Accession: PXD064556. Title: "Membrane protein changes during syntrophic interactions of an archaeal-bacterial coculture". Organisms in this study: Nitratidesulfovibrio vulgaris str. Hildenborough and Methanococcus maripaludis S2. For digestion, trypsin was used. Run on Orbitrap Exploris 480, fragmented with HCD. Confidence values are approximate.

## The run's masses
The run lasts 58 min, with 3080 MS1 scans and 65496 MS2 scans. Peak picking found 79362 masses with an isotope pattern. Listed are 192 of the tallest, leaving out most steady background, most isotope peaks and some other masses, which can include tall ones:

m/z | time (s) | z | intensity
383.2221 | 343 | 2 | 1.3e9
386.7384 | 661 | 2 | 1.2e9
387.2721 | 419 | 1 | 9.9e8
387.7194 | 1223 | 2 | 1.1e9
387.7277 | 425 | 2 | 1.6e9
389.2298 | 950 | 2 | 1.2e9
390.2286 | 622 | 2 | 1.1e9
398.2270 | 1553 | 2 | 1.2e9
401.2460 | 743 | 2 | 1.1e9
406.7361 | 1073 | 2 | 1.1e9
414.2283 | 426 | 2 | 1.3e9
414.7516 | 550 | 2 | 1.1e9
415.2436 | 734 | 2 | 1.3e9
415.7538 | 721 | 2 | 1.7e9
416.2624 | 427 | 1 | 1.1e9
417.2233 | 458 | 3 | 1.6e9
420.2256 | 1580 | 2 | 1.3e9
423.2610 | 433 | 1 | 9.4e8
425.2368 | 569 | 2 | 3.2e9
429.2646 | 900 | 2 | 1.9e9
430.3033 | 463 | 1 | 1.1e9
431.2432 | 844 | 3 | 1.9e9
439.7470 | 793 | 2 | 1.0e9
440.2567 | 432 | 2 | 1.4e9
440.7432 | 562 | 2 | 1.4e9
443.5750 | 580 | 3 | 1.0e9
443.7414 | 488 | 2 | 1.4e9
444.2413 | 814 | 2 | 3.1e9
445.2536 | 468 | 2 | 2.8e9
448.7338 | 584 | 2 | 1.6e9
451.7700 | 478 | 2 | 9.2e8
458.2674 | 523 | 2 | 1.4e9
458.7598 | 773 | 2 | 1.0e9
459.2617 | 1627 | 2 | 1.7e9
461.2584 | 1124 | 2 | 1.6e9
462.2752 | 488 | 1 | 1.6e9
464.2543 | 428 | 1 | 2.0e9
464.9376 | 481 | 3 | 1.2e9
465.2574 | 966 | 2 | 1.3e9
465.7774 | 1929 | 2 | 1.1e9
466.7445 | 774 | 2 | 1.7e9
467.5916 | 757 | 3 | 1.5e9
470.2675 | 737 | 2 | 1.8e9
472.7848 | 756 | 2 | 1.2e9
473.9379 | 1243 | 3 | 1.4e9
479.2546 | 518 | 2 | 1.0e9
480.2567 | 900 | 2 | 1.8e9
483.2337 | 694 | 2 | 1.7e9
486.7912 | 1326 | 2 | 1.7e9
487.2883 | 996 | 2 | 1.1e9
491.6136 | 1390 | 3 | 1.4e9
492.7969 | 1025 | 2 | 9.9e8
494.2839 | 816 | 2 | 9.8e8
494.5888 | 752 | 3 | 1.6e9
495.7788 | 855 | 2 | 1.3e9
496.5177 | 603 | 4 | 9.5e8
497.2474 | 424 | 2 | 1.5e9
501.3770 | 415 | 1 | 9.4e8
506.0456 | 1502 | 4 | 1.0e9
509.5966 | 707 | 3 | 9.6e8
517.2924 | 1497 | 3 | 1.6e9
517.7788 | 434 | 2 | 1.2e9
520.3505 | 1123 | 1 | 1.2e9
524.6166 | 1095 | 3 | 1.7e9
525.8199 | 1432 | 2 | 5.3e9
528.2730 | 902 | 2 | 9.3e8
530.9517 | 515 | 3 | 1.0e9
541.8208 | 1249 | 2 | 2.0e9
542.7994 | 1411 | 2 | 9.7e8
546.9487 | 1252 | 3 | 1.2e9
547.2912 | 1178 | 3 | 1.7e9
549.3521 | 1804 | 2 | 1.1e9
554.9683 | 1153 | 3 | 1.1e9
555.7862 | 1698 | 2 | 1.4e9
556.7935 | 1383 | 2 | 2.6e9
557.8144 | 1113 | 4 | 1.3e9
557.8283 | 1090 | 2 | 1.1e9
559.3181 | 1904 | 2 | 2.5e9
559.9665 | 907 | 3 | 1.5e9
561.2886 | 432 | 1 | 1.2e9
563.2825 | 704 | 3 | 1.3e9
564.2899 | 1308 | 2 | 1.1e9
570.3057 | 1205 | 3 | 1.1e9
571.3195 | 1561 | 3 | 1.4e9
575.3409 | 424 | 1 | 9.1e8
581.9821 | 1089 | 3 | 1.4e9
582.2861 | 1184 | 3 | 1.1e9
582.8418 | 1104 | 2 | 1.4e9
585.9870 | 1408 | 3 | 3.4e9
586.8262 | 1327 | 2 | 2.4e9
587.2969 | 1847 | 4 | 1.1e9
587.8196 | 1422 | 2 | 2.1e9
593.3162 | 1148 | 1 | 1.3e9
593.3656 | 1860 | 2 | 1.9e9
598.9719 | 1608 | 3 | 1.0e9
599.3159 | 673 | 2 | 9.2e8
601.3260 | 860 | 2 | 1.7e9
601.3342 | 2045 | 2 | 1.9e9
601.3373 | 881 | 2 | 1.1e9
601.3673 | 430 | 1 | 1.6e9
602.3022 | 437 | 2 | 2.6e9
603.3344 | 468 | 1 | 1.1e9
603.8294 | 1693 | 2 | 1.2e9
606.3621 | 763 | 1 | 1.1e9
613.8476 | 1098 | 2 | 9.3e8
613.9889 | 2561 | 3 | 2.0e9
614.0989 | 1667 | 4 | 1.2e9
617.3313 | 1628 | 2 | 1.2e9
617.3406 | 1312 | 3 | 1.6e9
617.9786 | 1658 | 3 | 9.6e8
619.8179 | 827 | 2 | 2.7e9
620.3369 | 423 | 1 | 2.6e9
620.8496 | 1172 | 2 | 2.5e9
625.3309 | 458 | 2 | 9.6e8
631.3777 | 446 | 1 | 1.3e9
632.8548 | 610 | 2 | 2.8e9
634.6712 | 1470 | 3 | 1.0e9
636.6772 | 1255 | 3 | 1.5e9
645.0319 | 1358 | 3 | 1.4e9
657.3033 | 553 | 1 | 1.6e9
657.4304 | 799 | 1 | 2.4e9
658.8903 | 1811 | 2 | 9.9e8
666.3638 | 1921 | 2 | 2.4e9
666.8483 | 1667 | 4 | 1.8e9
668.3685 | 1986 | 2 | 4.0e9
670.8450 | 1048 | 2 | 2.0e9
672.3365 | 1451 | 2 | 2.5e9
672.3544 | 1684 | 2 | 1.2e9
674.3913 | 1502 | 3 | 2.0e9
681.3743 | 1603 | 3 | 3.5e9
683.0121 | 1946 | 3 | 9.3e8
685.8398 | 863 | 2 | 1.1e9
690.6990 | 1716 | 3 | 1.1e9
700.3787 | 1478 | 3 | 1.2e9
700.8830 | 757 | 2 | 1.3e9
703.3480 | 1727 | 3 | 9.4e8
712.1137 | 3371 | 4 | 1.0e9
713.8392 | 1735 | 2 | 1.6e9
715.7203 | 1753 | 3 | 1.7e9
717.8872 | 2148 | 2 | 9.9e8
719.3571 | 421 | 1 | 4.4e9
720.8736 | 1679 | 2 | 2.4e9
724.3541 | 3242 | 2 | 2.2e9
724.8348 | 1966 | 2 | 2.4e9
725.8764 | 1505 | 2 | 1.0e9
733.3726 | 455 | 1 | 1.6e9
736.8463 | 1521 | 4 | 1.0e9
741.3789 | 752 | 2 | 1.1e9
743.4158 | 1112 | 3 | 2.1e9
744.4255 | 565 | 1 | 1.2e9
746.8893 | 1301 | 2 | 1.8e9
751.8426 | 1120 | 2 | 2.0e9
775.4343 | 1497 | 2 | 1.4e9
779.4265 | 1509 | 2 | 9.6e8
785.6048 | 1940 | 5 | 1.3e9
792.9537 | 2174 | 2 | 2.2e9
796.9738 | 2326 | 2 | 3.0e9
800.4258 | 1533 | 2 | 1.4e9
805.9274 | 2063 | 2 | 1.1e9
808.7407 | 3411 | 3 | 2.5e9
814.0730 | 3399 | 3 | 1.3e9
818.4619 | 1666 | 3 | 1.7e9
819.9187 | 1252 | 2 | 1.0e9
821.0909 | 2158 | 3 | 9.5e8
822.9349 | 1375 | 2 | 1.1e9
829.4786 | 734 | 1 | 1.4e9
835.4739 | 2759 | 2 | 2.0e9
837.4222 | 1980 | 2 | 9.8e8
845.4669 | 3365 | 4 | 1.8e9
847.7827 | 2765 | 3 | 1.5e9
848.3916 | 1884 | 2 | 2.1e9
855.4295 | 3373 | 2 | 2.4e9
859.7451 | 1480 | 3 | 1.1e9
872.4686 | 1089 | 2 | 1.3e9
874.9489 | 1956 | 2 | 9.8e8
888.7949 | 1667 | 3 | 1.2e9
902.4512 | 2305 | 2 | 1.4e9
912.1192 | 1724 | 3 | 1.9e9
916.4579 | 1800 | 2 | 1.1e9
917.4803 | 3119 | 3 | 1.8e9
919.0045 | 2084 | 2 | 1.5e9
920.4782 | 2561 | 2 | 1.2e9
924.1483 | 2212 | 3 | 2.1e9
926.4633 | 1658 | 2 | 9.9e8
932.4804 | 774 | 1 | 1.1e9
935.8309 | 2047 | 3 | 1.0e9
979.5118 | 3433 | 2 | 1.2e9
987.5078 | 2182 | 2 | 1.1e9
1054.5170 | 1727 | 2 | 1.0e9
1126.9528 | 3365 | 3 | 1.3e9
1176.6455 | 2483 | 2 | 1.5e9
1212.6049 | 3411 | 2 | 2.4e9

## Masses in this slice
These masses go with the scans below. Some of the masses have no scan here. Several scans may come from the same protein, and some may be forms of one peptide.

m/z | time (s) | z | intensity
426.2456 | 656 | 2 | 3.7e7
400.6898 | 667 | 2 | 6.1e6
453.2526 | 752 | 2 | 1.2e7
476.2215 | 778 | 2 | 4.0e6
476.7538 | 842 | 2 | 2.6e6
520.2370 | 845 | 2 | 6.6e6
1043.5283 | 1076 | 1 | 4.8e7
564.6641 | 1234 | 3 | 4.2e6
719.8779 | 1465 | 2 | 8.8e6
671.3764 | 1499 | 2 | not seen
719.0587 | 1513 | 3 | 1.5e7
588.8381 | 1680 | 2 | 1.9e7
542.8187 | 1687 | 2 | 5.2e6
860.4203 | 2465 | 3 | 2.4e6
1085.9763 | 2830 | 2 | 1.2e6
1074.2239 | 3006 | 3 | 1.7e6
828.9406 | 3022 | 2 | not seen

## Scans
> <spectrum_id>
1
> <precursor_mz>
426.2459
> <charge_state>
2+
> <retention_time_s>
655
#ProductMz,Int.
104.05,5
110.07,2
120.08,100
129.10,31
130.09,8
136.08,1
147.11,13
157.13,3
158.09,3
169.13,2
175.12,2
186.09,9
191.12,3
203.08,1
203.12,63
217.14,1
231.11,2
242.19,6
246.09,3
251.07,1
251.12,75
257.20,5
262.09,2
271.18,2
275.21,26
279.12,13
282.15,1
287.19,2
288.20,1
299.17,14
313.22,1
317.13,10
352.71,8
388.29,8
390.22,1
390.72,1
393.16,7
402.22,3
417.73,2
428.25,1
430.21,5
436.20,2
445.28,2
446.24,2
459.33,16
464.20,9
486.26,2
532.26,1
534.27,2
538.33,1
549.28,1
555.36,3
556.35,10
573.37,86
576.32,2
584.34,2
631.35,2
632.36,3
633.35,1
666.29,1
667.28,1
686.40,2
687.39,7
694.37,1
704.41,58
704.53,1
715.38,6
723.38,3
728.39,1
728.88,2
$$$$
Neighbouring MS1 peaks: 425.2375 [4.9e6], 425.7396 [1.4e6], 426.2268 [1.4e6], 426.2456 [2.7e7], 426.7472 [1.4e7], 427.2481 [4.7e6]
Proposed sequence: FMNAIKK - firm
Protein: Sulfopyruvate decarboxylase subunit beta (comE, Q6LWM0)
Assigned peaks:
120.08,immonium F
573.37,y5
251.12,a2
704.41,y6
129.10,y1-H2O
275.21,y2
459.33,y4
299.17,int NAI
147.11,y1
279.12,b2
317.13,int MNA
556.35,y5-NH3
186.09,int NA
464.20,b4
130.09,y1-NH3
352.71,y6 2+
388.29,y3
393.16,b3
687.39,y6-NH3
242.19,int IK
257.20,y2-H2O
104.05,immonium M
430.21,int MNAI
158.09,int NA-CO
246.09,int MN
417.73,prec-NH3 2+
436.20,a4
287.19,y5 2+
313.22,int AIK

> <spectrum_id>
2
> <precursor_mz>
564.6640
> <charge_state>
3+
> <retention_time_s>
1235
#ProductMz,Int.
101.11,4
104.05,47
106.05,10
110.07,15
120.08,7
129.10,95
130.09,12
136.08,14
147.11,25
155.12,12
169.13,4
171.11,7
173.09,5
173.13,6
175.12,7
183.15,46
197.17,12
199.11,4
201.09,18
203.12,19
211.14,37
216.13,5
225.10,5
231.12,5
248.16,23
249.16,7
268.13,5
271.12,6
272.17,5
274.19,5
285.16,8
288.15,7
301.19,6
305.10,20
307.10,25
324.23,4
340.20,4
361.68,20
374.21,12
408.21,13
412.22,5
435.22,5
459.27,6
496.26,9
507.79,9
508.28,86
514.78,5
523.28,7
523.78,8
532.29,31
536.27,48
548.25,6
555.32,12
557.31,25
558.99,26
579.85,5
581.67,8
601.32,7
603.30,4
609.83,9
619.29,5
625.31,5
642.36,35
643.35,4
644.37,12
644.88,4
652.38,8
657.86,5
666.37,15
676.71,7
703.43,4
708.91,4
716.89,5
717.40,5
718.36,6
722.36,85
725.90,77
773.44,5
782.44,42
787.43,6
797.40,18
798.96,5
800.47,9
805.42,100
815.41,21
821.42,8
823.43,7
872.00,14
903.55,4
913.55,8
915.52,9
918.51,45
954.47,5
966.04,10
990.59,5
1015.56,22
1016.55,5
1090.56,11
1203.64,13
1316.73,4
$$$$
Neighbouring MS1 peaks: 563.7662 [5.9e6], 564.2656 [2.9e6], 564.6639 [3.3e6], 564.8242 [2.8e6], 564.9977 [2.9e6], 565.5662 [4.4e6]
Proposed sequence: KIYETALRENLITK - firm
Protein: Dihydropteroate synthase, DHPS:Dihydropteroate synthase-related protein synthase-related protein (MMP1580, Q6LWX4)
Assigned peaks:
129.10,y1-H2O
725.90,y12 2+
782.44,y13 2+
558.99,prec-NH3 3+
147.11,y1
248.16,y2
666.37,b11 2+
136.08,immonium Y
130.09,y1-NH3
644.37,y11 2+
609.83,b10 2+
601.32,b10-NH3 2+
579.85,y10 2+
717.40,y12-H2O 2+ 13C
657.86,b11-NH3 2+
773.44,b13 2+
716.89,y12-H2O 2+
101.11,a1

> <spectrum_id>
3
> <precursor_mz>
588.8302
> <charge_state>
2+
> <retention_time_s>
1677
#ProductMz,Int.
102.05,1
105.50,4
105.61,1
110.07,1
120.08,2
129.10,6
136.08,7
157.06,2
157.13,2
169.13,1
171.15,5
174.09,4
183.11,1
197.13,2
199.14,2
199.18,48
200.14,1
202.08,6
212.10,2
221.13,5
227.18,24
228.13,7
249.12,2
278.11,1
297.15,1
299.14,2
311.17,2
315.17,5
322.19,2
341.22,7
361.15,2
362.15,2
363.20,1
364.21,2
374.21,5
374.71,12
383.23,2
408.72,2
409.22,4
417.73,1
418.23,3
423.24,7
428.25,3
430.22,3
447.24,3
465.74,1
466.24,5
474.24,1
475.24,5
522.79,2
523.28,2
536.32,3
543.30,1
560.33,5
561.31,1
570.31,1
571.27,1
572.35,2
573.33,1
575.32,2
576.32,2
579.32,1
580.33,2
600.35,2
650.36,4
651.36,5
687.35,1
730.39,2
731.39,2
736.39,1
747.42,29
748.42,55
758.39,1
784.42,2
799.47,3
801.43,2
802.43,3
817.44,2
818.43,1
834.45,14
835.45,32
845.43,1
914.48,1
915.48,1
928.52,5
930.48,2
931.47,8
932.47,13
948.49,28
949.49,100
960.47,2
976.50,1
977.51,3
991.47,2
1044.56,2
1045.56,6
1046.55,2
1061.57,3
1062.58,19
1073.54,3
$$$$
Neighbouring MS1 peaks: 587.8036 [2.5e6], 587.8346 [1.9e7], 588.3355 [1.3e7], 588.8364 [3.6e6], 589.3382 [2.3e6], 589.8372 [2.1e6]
Proposed sequence: TFENLQLVGR - tentative
Protein: Amine oxidase domain-containing protein (MMP0768, Q6LZ61), if the peptide is right
Assigned peaks:
221.13,a2
928.52,y8
799.47,y7
572.35,y5
120.08,immonium F
249.12,b2
102.05,immonium E

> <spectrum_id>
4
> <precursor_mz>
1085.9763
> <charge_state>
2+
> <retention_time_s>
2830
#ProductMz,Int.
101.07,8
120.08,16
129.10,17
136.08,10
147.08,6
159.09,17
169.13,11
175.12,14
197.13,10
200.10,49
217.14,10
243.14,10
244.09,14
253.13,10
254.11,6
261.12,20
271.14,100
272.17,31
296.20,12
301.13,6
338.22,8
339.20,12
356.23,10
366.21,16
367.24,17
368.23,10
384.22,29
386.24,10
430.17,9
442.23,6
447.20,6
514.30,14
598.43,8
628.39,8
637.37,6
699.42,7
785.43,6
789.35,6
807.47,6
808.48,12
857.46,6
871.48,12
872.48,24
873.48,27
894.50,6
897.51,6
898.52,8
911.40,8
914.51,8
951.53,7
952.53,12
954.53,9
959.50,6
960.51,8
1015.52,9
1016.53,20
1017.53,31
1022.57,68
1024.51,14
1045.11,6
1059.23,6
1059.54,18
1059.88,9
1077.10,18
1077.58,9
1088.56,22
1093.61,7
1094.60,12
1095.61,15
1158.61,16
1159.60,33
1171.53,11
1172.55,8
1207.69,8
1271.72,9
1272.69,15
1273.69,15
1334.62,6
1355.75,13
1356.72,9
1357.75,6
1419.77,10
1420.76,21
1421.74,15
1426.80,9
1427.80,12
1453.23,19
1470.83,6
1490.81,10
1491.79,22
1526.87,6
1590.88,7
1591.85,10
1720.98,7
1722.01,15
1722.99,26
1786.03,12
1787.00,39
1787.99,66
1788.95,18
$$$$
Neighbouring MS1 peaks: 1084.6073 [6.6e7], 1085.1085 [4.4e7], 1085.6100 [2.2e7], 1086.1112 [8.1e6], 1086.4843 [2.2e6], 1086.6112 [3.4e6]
Proposed sequence: KYNQDFDLFYNEFWNQ - good
Protein: Dihydropteroate synthase, DHPS:Dihydropteroate synthase-related protein synthase-related protein (MMP1580, Q6LWX4)
Assigned peaks:
261.12,y2
159.09,immonium W
120.08,immonium F
244.09,y2-NH3
1171.53,b9
136.08,immonium Y
430.17,y3-NH3
101.07,immonium Q
911.40,b7
1334.62,b10
447.20,y3
789.35,b12 2+
147.08,y1

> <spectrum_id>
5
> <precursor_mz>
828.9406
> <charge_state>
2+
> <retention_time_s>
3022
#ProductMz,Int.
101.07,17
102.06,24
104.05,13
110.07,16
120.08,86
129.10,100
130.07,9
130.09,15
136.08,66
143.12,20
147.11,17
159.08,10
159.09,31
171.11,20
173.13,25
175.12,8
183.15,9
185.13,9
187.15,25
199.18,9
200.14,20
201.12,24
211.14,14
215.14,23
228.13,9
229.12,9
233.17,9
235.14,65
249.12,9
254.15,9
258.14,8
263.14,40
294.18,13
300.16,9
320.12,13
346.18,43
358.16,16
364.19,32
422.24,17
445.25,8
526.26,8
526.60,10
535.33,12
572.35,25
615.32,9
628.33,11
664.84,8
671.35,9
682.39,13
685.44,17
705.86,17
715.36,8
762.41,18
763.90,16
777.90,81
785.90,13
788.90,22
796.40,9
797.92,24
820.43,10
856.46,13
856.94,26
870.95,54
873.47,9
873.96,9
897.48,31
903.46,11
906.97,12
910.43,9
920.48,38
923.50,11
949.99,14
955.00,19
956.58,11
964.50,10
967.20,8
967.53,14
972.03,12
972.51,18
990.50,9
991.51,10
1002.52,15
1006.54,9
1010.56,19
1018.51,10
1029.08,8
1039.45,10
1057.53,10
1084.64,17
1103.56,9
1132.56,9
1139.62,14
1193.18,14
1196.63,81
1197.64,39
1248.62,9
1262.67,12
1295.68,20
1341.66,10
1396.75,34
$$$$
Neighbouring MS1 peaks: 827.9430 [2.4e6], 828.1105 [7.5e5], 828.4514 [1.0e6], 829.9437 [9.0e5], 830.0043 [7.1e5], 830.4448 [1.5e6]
Proposed sequence: no confident match

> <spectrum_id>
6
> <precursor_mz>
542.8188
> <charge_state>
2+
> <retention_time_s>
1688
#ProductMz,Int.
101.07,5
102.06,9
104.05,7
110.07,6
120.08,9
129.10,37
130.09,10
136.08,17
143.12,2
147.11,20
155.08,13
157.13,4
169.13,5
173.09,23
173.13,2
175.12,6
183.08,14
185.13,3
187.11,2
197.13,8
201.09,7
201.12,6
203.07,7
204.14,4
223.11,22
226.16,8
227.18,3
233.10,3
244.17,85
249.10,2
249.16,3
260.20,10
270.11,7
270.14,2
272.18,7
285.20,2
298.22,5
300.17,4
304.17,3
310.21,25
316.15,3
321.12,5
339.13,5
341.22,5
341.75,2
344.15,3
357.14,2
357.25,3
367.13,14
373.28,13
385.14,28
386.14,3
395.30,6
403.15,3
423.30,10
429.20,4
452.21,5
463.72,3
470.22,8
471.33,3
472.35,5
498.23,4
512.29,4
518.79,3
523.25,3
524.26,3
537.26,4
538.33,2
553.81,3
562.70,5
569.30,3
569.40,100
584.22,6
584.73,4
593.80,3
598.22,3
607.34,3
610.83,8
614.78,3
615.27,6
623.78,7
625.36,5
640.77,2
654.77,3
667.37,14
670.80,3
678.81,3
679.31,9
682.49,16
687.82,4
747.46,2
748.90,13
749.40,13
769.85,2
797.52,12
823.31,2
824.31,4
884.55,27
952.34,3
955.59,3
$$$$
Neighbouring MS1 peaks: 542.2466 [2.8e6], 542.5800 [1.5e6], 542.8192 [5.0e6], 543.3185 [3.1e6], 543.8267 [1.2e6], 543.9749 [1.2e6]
Proposed sequence: EASDIPVLIK - firm
Protein: Dihydropteroate synthase, DHPS:Dihydropteroate synthase-related protein synthase-related protein (MMP1580, Q6LWX4)
Assigned peaks:
569.40,y5
129.10,y1-H2O
385.14,b4-H2O
884.55,y8
310.21,int IPV
173.09,a2
147.11,y1
682.49,y6
183.08,b2-H2O
373.28,y3
797.52,y7
260.20,y2
423.30,int IPVL
130.09,y1-NH3
102.06,a1
270.11,b3-H2O
201.09,b2
472.35,y4
498.23,b5-H2O
955.59,y9
316.15,int SDI
403.15,b4
285.20,y5 2+
341.75,y6 2+

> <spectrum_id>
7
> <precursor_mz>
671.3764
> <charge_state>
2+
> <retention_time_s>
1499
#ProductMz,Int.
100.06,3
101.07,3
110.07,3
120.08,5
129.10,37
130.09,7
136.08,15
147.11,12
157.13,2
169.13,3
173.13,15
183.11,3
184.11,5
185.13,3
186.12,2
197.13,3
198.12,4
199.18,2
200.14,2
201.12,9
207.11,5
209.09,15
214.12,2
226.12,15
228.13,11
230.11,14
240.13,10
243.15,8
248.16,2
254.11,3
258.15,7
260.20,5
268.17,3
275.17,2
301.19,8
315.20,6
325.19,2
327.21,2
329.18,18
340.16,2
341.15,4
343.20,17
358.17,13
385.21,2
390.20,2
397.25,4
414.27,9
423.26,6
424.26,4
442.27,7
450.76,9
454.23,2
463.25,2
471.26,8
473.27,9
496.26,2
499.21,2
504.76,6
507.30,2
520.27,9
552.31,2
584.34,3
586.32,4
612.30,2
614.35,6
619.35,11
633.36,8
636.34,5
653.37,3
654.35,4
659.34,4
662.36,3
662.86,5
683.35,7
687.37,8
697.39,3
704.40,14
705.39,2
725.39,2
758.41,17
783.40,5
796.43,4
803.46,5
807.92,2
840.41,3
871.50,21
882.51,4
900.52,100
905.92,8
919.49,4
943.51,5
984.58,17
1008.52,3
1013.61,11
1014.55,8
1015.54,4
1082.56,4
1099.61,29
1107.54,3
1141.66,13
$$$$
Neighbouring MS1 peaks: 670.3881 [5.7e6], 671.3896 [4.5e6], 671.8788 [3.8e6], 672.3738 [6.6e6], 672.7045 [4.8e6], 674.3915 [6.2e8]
Proposed sequence: NKDIIATYYIK - firm
Protein: Dihydropteroate synthase, DHPS:Dihydropteroate synthase-related protein synthase-related protein (MMP1580, Q6LWX4)
Assigned peaks:
129.10,y1-H2O
1099.61,y9
871.50,y7
758.41,y6
984.58,y8
136.08,immonium Y
226.12,b2-NH3
358.17,b3
147.11,y1
243.15,b2
687.37,y5
471.26,b4
130.09,y1-NH3
423.26,y3
614.35,y10 2+
662.86,prec-NH3 2+
260.20,y2
919.49,b8
586.32,y4
341.15,b3-NH3
1082.56,b9
584.34,b5
340.16,b3-H2O
454.23,b4-NH3
Probable co-eluting peptide: VTGALPVALGNTTK, charge 2, m/z 671.40; its peaks: b2 201.12, y2 248.16, b3 258.15, b4 329.18, b5 442.27, y4 463.25, y5 520.27, y6 633.36, y7 704.40, y8 803.46, y9 900.52, y10 1013.61, y12 1141.66

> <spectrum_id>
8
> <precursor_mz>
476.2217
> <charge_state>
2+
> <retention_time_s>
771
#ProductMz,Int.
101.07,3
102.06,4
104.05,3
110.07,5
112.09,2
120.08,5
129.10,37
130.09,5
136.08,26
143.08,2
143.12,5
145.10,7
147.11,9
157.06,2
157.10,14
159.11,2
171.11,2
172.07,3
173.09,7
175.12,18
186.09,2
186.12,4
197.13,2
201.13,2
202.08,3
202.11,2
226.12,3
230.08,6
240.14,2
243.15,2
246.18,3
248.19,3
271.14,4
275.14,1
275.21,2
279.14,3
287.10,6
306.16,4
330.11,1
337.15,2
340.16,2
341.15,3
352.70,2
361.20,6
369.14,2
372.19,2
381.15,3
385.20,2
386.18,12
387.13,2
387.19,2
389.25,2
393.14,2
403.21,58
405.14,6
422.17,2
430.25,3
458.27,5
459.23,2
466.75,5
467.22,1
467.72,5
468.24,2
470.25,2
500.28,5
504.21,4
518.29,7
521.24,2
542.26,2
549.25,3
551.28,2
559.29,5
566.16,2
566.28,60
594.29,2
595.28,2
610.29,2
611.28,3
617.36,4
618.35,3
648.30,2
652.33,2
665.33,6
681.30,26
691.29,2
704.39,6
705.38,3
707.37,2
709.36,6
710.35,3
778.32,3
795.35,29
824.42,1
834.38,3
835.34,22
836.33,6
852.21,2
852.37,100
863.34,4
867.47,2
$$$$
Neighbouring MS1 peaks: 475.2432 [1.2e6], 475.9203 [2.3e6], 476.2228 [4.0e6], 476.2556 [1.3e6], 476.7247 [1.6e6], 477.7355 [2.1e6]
Proposed sequence: VGNDYPMR - firm
Protein: Dihydropteroate synthase, DHPS:Dihydropteroate synthase-related protein synthase-related protein (MMP1580, Q6LWX4)
Assigned peaks:
852.37,y7
566.28,y4
403.21,y3
129.10,a2
795.35,y6
681.30,y5
136.08,immonium Y
835.34,y7-NH3
175.12,y1
157.10,b2
386.18,y3-NH3
230.08,int ND
287.10,int GND
271.14,b3
306.16,y2
778.32,y6-NH3
172.07,int GN
202.08,int ND-CO
104.05,immonium M
549.25,y4-NH3
369.14,b4-NH3
243.15,a3
385.20,y3-H2O
112.09,immonium R-NH3
393.14,int NDY
467.22,prec-H2O 2+

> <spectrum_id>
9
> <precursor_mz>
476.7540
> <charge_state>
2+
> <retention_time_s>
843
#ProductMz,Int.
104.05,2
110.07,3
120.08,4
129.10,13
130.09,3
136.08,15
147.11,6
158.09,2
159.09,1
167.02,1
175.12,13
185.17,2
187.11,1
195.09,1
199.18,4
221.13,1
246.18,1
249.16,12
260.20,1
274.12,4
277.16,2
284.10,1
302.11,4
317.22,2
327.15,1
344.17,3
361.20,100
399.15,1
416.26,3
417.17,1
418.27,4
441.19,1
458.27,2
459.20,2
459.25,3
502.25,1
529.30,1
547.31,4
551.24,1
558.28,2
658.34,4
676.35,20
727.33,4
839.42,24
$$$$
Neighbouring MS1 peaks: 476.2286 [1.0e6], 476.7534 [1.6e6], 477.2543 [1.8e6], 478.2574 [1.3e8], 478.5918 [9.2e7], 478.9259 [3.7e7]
Proposed sequence: IYEETGIK - firm
Protein: Dihydropteroate synthase, DHPS:Dihydropteroate synthase-related protein synthase-related protein (MMP1580, Q6LWX4)
Assigned peaks:
839.42,y7
676.35,y6
136.08,immonium Y
129.10,y1-H2O
249.16,a2
147.11,y1
418.27,y4
547.31,y5
658.34,y6-H2O
130.09,y1-NH3
317.22,y3
277.16,b2
529.30,y5-H2O
260.20,y2
417.17,int EETG

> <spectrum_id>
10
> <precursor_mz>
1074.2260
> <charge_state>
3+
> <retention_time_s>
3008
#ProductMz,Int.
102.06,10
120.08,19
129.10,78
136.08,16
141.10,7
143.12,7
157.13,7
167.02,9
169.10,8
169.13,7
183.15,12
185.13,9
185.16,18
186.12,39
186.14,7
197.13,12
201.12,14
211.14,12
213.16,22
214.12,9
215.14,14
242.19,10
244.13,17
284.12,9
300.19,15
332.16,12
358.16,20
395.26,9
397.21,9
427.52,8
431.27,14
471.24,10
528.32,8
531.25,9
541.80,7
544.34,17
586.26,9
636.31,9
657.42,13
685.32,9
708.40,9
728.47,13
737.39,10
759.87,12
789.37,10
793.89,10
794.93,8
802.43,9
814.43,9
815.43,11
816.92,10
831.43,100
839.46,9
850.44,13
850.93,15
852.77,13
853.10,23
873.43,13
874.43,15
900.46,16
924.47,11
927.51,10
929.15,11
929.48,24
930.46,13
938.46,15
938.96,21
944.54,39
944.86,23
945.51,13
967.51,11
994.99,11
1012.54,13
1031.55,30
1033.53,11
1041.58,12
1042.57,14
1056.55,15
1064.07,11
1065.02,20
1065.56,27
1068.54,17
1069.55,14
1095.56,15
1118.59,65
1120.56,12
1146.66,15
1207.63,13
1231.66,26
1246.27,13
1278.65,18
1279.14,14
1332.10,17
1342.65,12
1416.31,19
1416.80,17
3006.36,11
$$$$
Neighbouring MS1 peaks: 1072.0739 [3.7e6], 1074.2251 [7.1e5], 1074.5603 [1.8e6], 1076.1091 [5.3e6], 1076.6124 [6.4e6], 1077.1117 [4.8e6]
Proposed sequence: IVSIIDNNDNKYEIDELISSIPIDEMVK at M+1 - fair
Protein: Amine oxidase domain-containing protein (MMP0768, Q6LZ61), if the peptide is right
Assigned peaks:
831.43,y7
129.10,y1-H2O
1118.59,y10
1031.55,y9
1231.66,y11
213.16,b2
938.96,b16 2+ 13C
358.16,int EID
185.16,a2
136.08,immonium Y
938.46,b16 2+
300.19,b3
759.87,b13 2+
994.99,b17 2+
737.39,y13 2+
102.06,immonium E
471.24,int IDEL
395.26,b4-H2O
586.26,int PIDEM

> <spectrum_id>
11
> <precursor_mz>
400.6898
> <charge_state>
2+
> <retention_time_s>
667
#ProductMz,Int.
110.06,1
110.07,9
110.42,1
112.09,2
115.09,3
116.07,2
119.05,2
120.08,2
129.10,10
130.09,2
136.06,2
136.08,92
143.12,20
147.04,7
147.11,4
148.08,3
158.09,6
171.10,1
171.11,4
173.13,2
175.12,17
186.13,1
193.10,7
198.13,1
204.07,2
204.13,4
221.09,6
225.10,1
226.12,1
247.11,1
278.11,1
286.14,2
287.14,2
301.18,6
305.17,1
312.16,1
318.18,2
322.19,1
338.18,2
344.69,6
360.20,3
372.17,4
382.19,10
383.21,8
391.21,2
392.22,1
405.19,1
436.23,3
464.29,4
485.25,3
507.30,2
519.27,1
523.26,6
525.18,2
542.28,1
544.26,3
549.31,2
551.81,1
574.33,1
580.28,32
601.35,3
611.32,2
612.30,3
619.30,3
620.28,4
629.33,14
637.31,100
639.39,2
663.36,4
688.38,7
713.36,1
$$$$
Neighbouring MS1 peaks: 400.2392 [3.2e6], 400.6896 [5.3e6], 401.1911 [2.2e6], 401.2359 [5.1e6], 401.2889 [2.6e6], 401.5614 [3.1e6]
Proposed sequence: YGGSNFR - firm
Protein: Hydrophobic protein (TIGR00341 family) (MMP1386, Q6LXG5)
Assigned peaks:
637.31,y6
136.08,immonium Y
580.28,y5
175.12,y1
193.10,a2
221.09,b2
158.09,y1-NH3
523.26,y4
620.28,y6-NH3
619.30,y6-H2O
436.23,y3
120.08,immonium F
112.09,immonium R-NH3
305.17,y2-NH3
278.11,b3
322.19,y2
Probable co-eluting peptide: ISHFIGK, charge 2, m/z 401.24; its peaks: y1 147.11, y2 204.13, b3 338.18, y4 464.29, b4 485.25, y5 601.35, y6 688.38

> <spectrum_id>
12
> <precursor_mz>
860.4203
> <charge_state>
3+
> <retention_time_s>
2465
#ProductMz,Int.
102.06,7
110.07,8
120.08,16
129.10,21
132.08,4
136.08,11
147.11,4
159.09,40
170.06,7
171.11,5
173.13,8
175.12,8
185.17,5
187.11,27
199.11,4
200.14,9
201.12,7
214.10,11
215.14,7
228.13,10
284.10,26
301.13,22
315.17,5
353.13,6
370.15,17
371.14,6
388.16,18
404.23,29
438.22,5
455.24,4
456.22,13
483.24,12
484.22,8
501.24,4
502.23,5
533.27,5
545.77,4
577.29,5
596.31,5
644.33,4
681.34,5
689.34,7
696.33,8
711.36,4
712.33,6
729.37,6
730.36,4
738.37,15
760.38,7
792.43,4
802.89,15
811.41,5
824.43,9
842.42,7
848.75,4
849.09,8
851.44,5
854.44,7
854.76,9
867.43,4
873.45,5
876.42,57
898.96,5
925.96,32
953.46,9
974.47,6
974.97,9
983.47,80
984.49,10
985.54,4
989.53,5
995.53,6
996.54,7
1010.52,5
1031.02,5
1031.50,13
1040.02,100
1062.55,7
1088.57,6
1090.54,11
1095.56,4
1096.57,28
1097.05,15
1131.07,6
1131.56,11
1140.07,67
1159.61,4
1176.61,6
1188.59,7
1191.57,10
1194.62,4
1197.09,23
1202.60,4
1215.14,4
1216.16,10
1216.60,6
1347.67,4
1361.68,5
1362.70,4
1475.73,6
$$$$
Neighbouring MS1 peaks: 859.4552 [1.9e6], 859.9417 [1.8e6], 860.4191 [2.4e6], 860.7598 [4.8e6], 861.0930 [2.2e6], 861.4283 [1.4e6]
Proposed sequence: WNSIIDVFENGLTHEKYETQR - fair
Assigned peaks:
1040.02,y17 2+
983.47,y16 2+
1140.07,y19 2+
876.42,y14 2+
159.09,immonium W
925.96,y15 2+
404.23,y3
1096.57,y18 2+
284.10,b2-NH3
1197.09,y20 2+
301.13,b2
388.16,b3
370.15,b3-H2O
120.08,immonium F
802.89,y13 2+
738.37,y12 2+
1031.50,y17-NH3 2+
483.24,b4-H2O
1131.56,y19-NH3 2+
136.08,immonium Y
1090.54,y8
1191.57,y9
854.76,prec-NH3 3+
953.46,y7
824.43,y6
974.97,y16-NH3 2+
696.33,y5
175.12,y1
110.07,immonium H
484.22,b4-NH3
173.13,int SI-CO
215.14,int LT
760.38,y19 3+
201.12,int SI
1188.59,y20-NH3 2+
102.06,immonium E
712.33,b6-NH3
974.47,y16-H2O 2+
371.14,b3-NH3
729.37,b6
1475.73,y12
1131.07,y19-H2O 2+
1361.68,y11
315.17,int NSI
681.34,y11 2+
533.27,y4
1031.02,y17-H2O 2+
811.41,b7-NH3
171.11,int GL
545.77,y8 2+
867.43,y14-H2O 2+
501.24,b4

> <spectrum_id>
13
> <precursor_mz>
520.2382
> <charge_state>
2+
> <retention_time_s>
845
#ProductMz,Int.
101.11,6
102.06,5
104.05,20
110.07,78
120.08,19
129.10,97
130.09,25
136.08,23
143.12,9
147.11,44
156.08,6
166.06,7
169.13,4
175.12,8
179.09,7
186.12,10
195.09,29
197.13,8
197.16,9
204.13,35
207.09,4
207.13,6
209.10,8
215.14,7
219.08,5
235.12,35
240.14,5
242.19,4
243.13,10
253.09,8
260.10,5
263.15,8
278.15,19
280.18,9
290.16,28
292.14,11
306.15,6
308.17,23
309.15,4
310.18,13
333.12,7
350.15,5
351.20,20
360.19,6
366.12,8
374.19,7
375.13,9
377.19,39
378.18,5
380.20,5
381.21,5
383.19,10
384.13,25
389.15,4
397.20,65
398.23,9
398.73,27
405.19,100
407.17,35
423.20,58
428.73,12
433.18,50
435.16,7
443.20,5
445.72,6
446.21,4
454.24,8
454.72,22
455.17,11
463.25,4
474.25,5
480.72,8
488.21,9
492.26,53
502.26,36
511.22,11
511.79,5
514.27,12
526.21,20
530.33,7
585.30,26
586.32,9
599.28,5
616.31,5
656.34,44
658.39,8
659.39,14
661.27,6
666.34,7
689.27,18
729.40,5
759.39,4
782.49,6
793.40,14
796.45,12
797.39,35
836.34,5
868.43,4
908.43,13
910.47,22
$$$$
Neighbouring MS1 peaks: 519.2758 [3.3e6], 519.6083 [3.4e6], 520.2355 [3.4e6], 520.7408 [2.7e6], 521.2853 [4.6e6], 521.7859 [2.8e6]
Proposed sequence: MDHAAYFGK - firm
Protein: Dihydropteroate synthase, DHPS:Dihydropteroate synthase-related protein synthase-related protein (MMP1580, Q6LWX4)
Assigned peaks:
129.10,y1-H2O
110.07,immonium H
397.20,y7 2+
656.34,y6
147.11,y1
204.13,y2
585.30,y5
384.13,b3
130.09,y1-NH3
136.08,immonium Y
454.72,y8 2+
526.21,b5
104.05,immonium M
351.20,y3
120.08,immonium F
689.27,b6
793.40,y7
908.43,y8
514.27,y4
455.17,b4
186.12,y2-H2O
366.12,b3-H2O
306.15,int AAY
445.72,y8-H2O 2+
101.11,immonium K
836.34,b7
443.20,int HAAY
219.08,a2
446.21,y8-NH3 2+

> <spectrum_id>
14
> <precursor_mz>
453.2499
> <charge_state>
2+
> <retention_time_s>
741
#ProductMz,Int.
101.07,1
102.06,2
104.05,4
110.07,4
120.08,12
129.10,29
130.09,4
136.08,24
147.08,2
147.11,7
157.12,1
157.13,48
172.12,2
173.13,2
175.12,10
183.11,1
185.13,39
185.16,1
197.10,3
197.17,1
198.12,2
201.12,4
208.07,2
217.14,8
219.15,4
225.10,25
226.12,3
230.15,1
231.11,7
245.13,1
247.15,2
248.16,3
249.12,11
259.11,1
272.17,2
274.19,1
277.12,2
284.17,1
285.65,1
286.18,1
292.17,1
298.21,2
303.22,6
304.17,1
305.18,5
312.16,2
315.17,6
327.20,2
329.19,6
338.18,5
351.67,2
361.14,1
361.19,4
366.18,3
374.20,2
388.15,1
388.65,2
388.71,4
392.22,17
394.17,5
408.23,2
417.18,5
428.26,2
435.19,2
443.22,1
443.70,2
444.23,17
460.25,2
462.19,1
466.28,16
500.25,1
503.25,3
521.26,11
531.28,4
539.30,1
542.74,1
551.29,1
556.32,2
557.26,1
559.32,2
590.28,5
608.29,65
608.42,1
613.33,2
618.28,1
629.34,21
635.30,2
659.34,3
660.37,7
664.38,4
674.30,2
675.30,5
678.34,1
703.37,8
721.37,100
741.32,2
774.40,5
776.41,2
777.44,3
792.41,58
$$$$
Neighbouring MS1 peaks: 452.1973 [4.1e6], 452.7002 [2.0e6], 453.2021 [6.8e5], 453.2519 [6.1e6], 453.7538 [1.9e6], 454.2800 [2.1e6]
Proposed sequence: LALSESGTK - firm
Protein: Sulfopyruvate decarboxylase subunit beta (comE, Q6LWM0)
Assigned peaks:
721.37,y7
608.29,y6
792.41,y8
157.13,a2
185.13,b2
129.10,y1-H2O
392.22,y4
521.26,y5
703.37,y7-H2O
147.11,y1
590.28,y6-H2O
774.40,y8-H2O
305.18,y3
361.19,y7 2+
201.12,int LS
130.09,y1-NH3
248.16,y2
503.25,y5-H2O
173.13,int LS-CO
102.06,immonium E
298.21,b3
374.20,y4-H2O
183.11,int LS-H2O
230.15,y2-H2O

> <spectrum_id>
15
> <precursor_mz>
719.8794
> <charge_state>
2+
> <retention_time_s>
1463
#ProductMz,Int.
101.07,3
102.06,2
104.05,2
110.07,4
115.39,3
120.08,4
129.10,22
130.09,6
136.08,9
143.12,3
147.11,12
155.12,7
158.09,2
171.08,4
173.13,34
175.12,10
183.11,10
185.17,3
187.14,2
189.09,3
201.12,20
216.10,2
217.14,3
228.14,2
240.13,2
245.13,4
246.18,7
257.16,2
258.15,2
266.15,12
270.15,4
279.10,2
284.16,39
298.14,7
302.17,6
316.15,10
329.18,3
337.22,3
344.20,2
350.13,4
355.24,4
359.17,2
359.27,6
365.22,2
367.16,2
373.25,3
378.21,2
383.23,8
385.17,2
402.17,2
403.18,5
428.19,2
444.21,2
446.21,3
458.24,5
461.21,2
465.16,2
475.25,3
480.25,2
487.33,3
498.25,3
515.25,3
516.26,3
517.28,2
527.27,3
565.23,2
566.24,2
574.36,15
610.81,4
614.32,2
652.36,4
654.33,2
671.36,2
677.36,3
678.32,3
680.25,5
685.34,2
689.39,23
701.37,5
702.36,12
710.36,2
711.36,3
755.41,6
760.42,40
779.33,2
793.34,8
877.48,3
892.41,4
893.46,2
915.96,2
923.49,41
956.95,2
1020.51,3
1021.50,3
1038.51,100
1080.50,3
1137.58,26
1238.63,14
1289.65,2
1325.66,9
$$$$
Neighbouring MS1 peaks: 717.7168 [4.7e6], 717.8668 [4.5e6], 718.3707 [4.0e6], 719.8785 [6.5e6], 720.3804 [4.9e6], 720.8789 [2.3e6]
Proposed sequence: LSTVDYADSQIVK - firm
Protein: Dihydropteroate synthase, DHPS:Dihydropteroate synthase-related protein synthase-related protein (MMP1580, Q6LWX4)
Assigned peaks:
1038.51,y9
923.49,y8
760.42,y7
284.16,b3-H2O
173.13,a2
1137.58,y10
689.39,y6
129.10,y1-H2O
201.12,b2
574.36,y5
1238.63,y11
147.11,y1
183.11,b2-H2O
316.15,int TVD
1325.66,y12
136.08,immonium Y
383.23,b4-H2O
246.18,y2
298.14,int TVD-H2O
302.17,b3
130.09,y1-NH3
359.27,y3
403.18,int STVD
610.81,y11-H2O 2+
171.08,int ST-H2O
350.13,int DYA
189.09,int ST
1020.51,y9-H2O
487.33,y4
1021.50,y9-NH3
329.18,int SQI
711.36,prec-NH3 2+
498.25,b5-H2O
101.07,immonium Q
279.10,int DY
402.17,int ADSQ
444.21,int DSQI
465.16,int DYAD
654.33,y12-H2O 2+
216.10,int SQ

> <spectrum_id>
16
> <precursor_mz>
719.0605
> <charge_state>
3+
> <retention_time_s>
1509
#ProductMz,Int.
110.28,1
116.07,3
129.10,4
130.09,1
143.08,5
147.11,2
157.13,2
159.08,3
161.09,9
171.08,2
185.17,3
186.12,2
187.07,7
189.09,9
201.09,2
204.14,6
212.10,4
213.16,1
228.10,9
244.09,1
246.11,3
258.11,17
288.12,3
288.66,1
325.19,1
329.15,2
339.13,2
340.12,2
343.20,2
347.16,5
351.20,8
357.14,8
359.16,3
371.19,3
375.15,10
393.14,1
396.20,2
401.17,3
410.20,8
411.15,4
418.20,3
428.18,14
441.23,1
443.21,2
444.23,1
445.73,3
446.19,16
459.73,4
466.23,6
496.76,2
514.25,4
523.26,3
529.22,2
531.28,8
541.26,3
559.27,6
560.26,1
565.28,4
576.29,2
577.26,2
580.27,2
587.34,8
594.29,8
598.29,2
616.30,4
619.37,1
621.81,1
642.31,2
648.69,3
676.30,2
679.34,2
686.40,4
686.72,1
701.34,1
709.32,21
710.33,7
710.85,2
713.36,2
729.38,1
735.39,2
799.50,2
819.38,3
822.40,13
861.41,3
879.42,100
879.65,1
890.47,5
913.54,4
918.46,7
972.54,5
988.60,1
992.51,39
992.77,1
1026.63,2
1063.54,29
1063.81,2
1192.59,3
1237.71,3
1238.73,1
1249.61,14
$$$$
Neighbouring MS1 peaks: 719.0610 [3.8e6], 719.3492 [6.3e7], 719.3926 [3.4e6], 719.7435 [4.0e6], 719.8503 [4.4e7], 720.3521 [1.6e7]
Proposed sequence: ARPHNENVPNINLVPTEIK - good
Protein: Sulfopyruvate decarboxylase subunit beta (comE, Q6LWM0)
Assigned peaks:
587.34,y5
410.20,b7 2+
918.46,b8
559.27,b5-NH3
890.47,a8
913.54,y8
686.40,y6
459.73,b8 2+
565.28,b10 2+
129.10,y1-H2O
819.38,b7
1237.71,y11
735.39,b13 2+
799.50,y7
147.11,y1
1026.63,y9
619.37,y11 2+
621.81,b11 2+
130.09,y1-NH3
288.66,b5 2+
Probable co-eluting peptide: STGEAIGIDQDFGK, charge 2, m/z 719.35; its peaks: b2 189.09, y2 204.14, b3 246.11, y3 351.20, b4 375.15, b5 446.19, y4 466.23, y5 594.29, b7 616.30, y6 709.32, b8 729.38, y7 822.40, y8 879.42, y9 992.51, y10 1063.54, y11 1192.59, y12 1249.61

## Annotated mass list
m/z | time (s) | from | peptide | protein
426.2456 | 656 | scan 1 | FMNAIKK | comE
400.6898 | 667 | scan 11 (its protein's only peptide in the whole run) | YGGSNFR | Hydrophobic protein (TIGR00341 family) (Q6LXG5) (rests on one peptide)
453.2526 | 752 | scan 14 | LALSESGTK | comE
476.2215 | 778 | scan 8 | VGNDYPMR | Dihydropteroate synthase, DHPS:Dihydropteroate synthase-related protein synthase-related protein (Q6LWX4)
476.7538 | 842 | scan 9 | IYEETGIK | Dihydropteroate synthase, DHPS:Dihydropteroate synthase-related protein synthase-related protein (Q6LWX4)
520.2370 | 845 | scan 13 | MDHAAYFGK | Dihydropteroate synthase, DHPS:Dihydropteroate synthase-related protein synthase-related protein (Q6LWX4)
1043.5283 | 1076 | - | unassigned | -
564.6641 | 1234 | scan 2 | KIYETALRENLITK | Dihydropteroate synthase, DHPS:Dihydropteroate synthase-related protein synthase-related protein (Q6LWX4)
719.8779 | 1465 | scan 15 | LSTVDYADSQIVK | Dihydropteroate synthase, DHPS:Dihydropteroate synthase-related protein synthase-related protein (Q6LWX4)
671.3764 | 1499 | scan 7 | NKDIIATYYIK | Dihydropteroate synthase, DHPS:Dihydropteroate synthase-related protein synthase-related protein (Q6LWX4)
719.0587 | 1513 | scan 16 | ARPHNENVPNINLVPTEIK | comE
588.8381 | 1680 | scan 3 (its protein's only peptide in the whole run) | TFENLQLVGR (only a guess) | Amine oxidase domain-containing protein (Q6LZ61), if the peptide is right (rests on one peptide)
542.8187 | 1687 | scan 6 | EASDIPVLIK | Dihydropteroate synthase, DHPS:Dihydropteroate synthase-related protein synthase-related protein (Q6LWX4)
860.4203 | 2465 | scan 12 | WNSIIDVFENGLTHEKYETQR (uncertain) | -
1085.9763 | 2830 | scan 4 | KYNQDFDLFYNEFWNQ | Dihydropteroate synthase, DHPS:Dihydropteroate synthase-related protein synthase-related protein (Q6LWX4)
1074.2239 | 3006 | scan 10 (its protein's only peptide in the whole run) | IVSIIDNNDNKYEIDELISSIPIDEMVK at M+1 (uncertain) | Amine oxidase domain-containing protein (Q6LZ61), if the peptide is right (rests on one peptide)
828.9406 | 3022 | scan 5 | unassigned | -

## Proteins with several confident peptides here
- Scans 1, 14 and 16: 3 peptides of Sulfopyruvate decarboxylase subunit beta (comE, Q6LWM0). These scans cover residues 144-152, 158-176 and 179-185 of its 185 residues.
- Scans 2, 4, 6, 7, 8, 9, 13 and 15: 8 peptides of Dihydropteroate synthase, DHPS:Dihydropteroate synthase-related protein synthase-related protein (MMP1580, Q6LWX4). These scans cover residues 78-85, 92-101, 108-120, 150-157, 448-458, 472-494 and 508-523 of its 523 residues.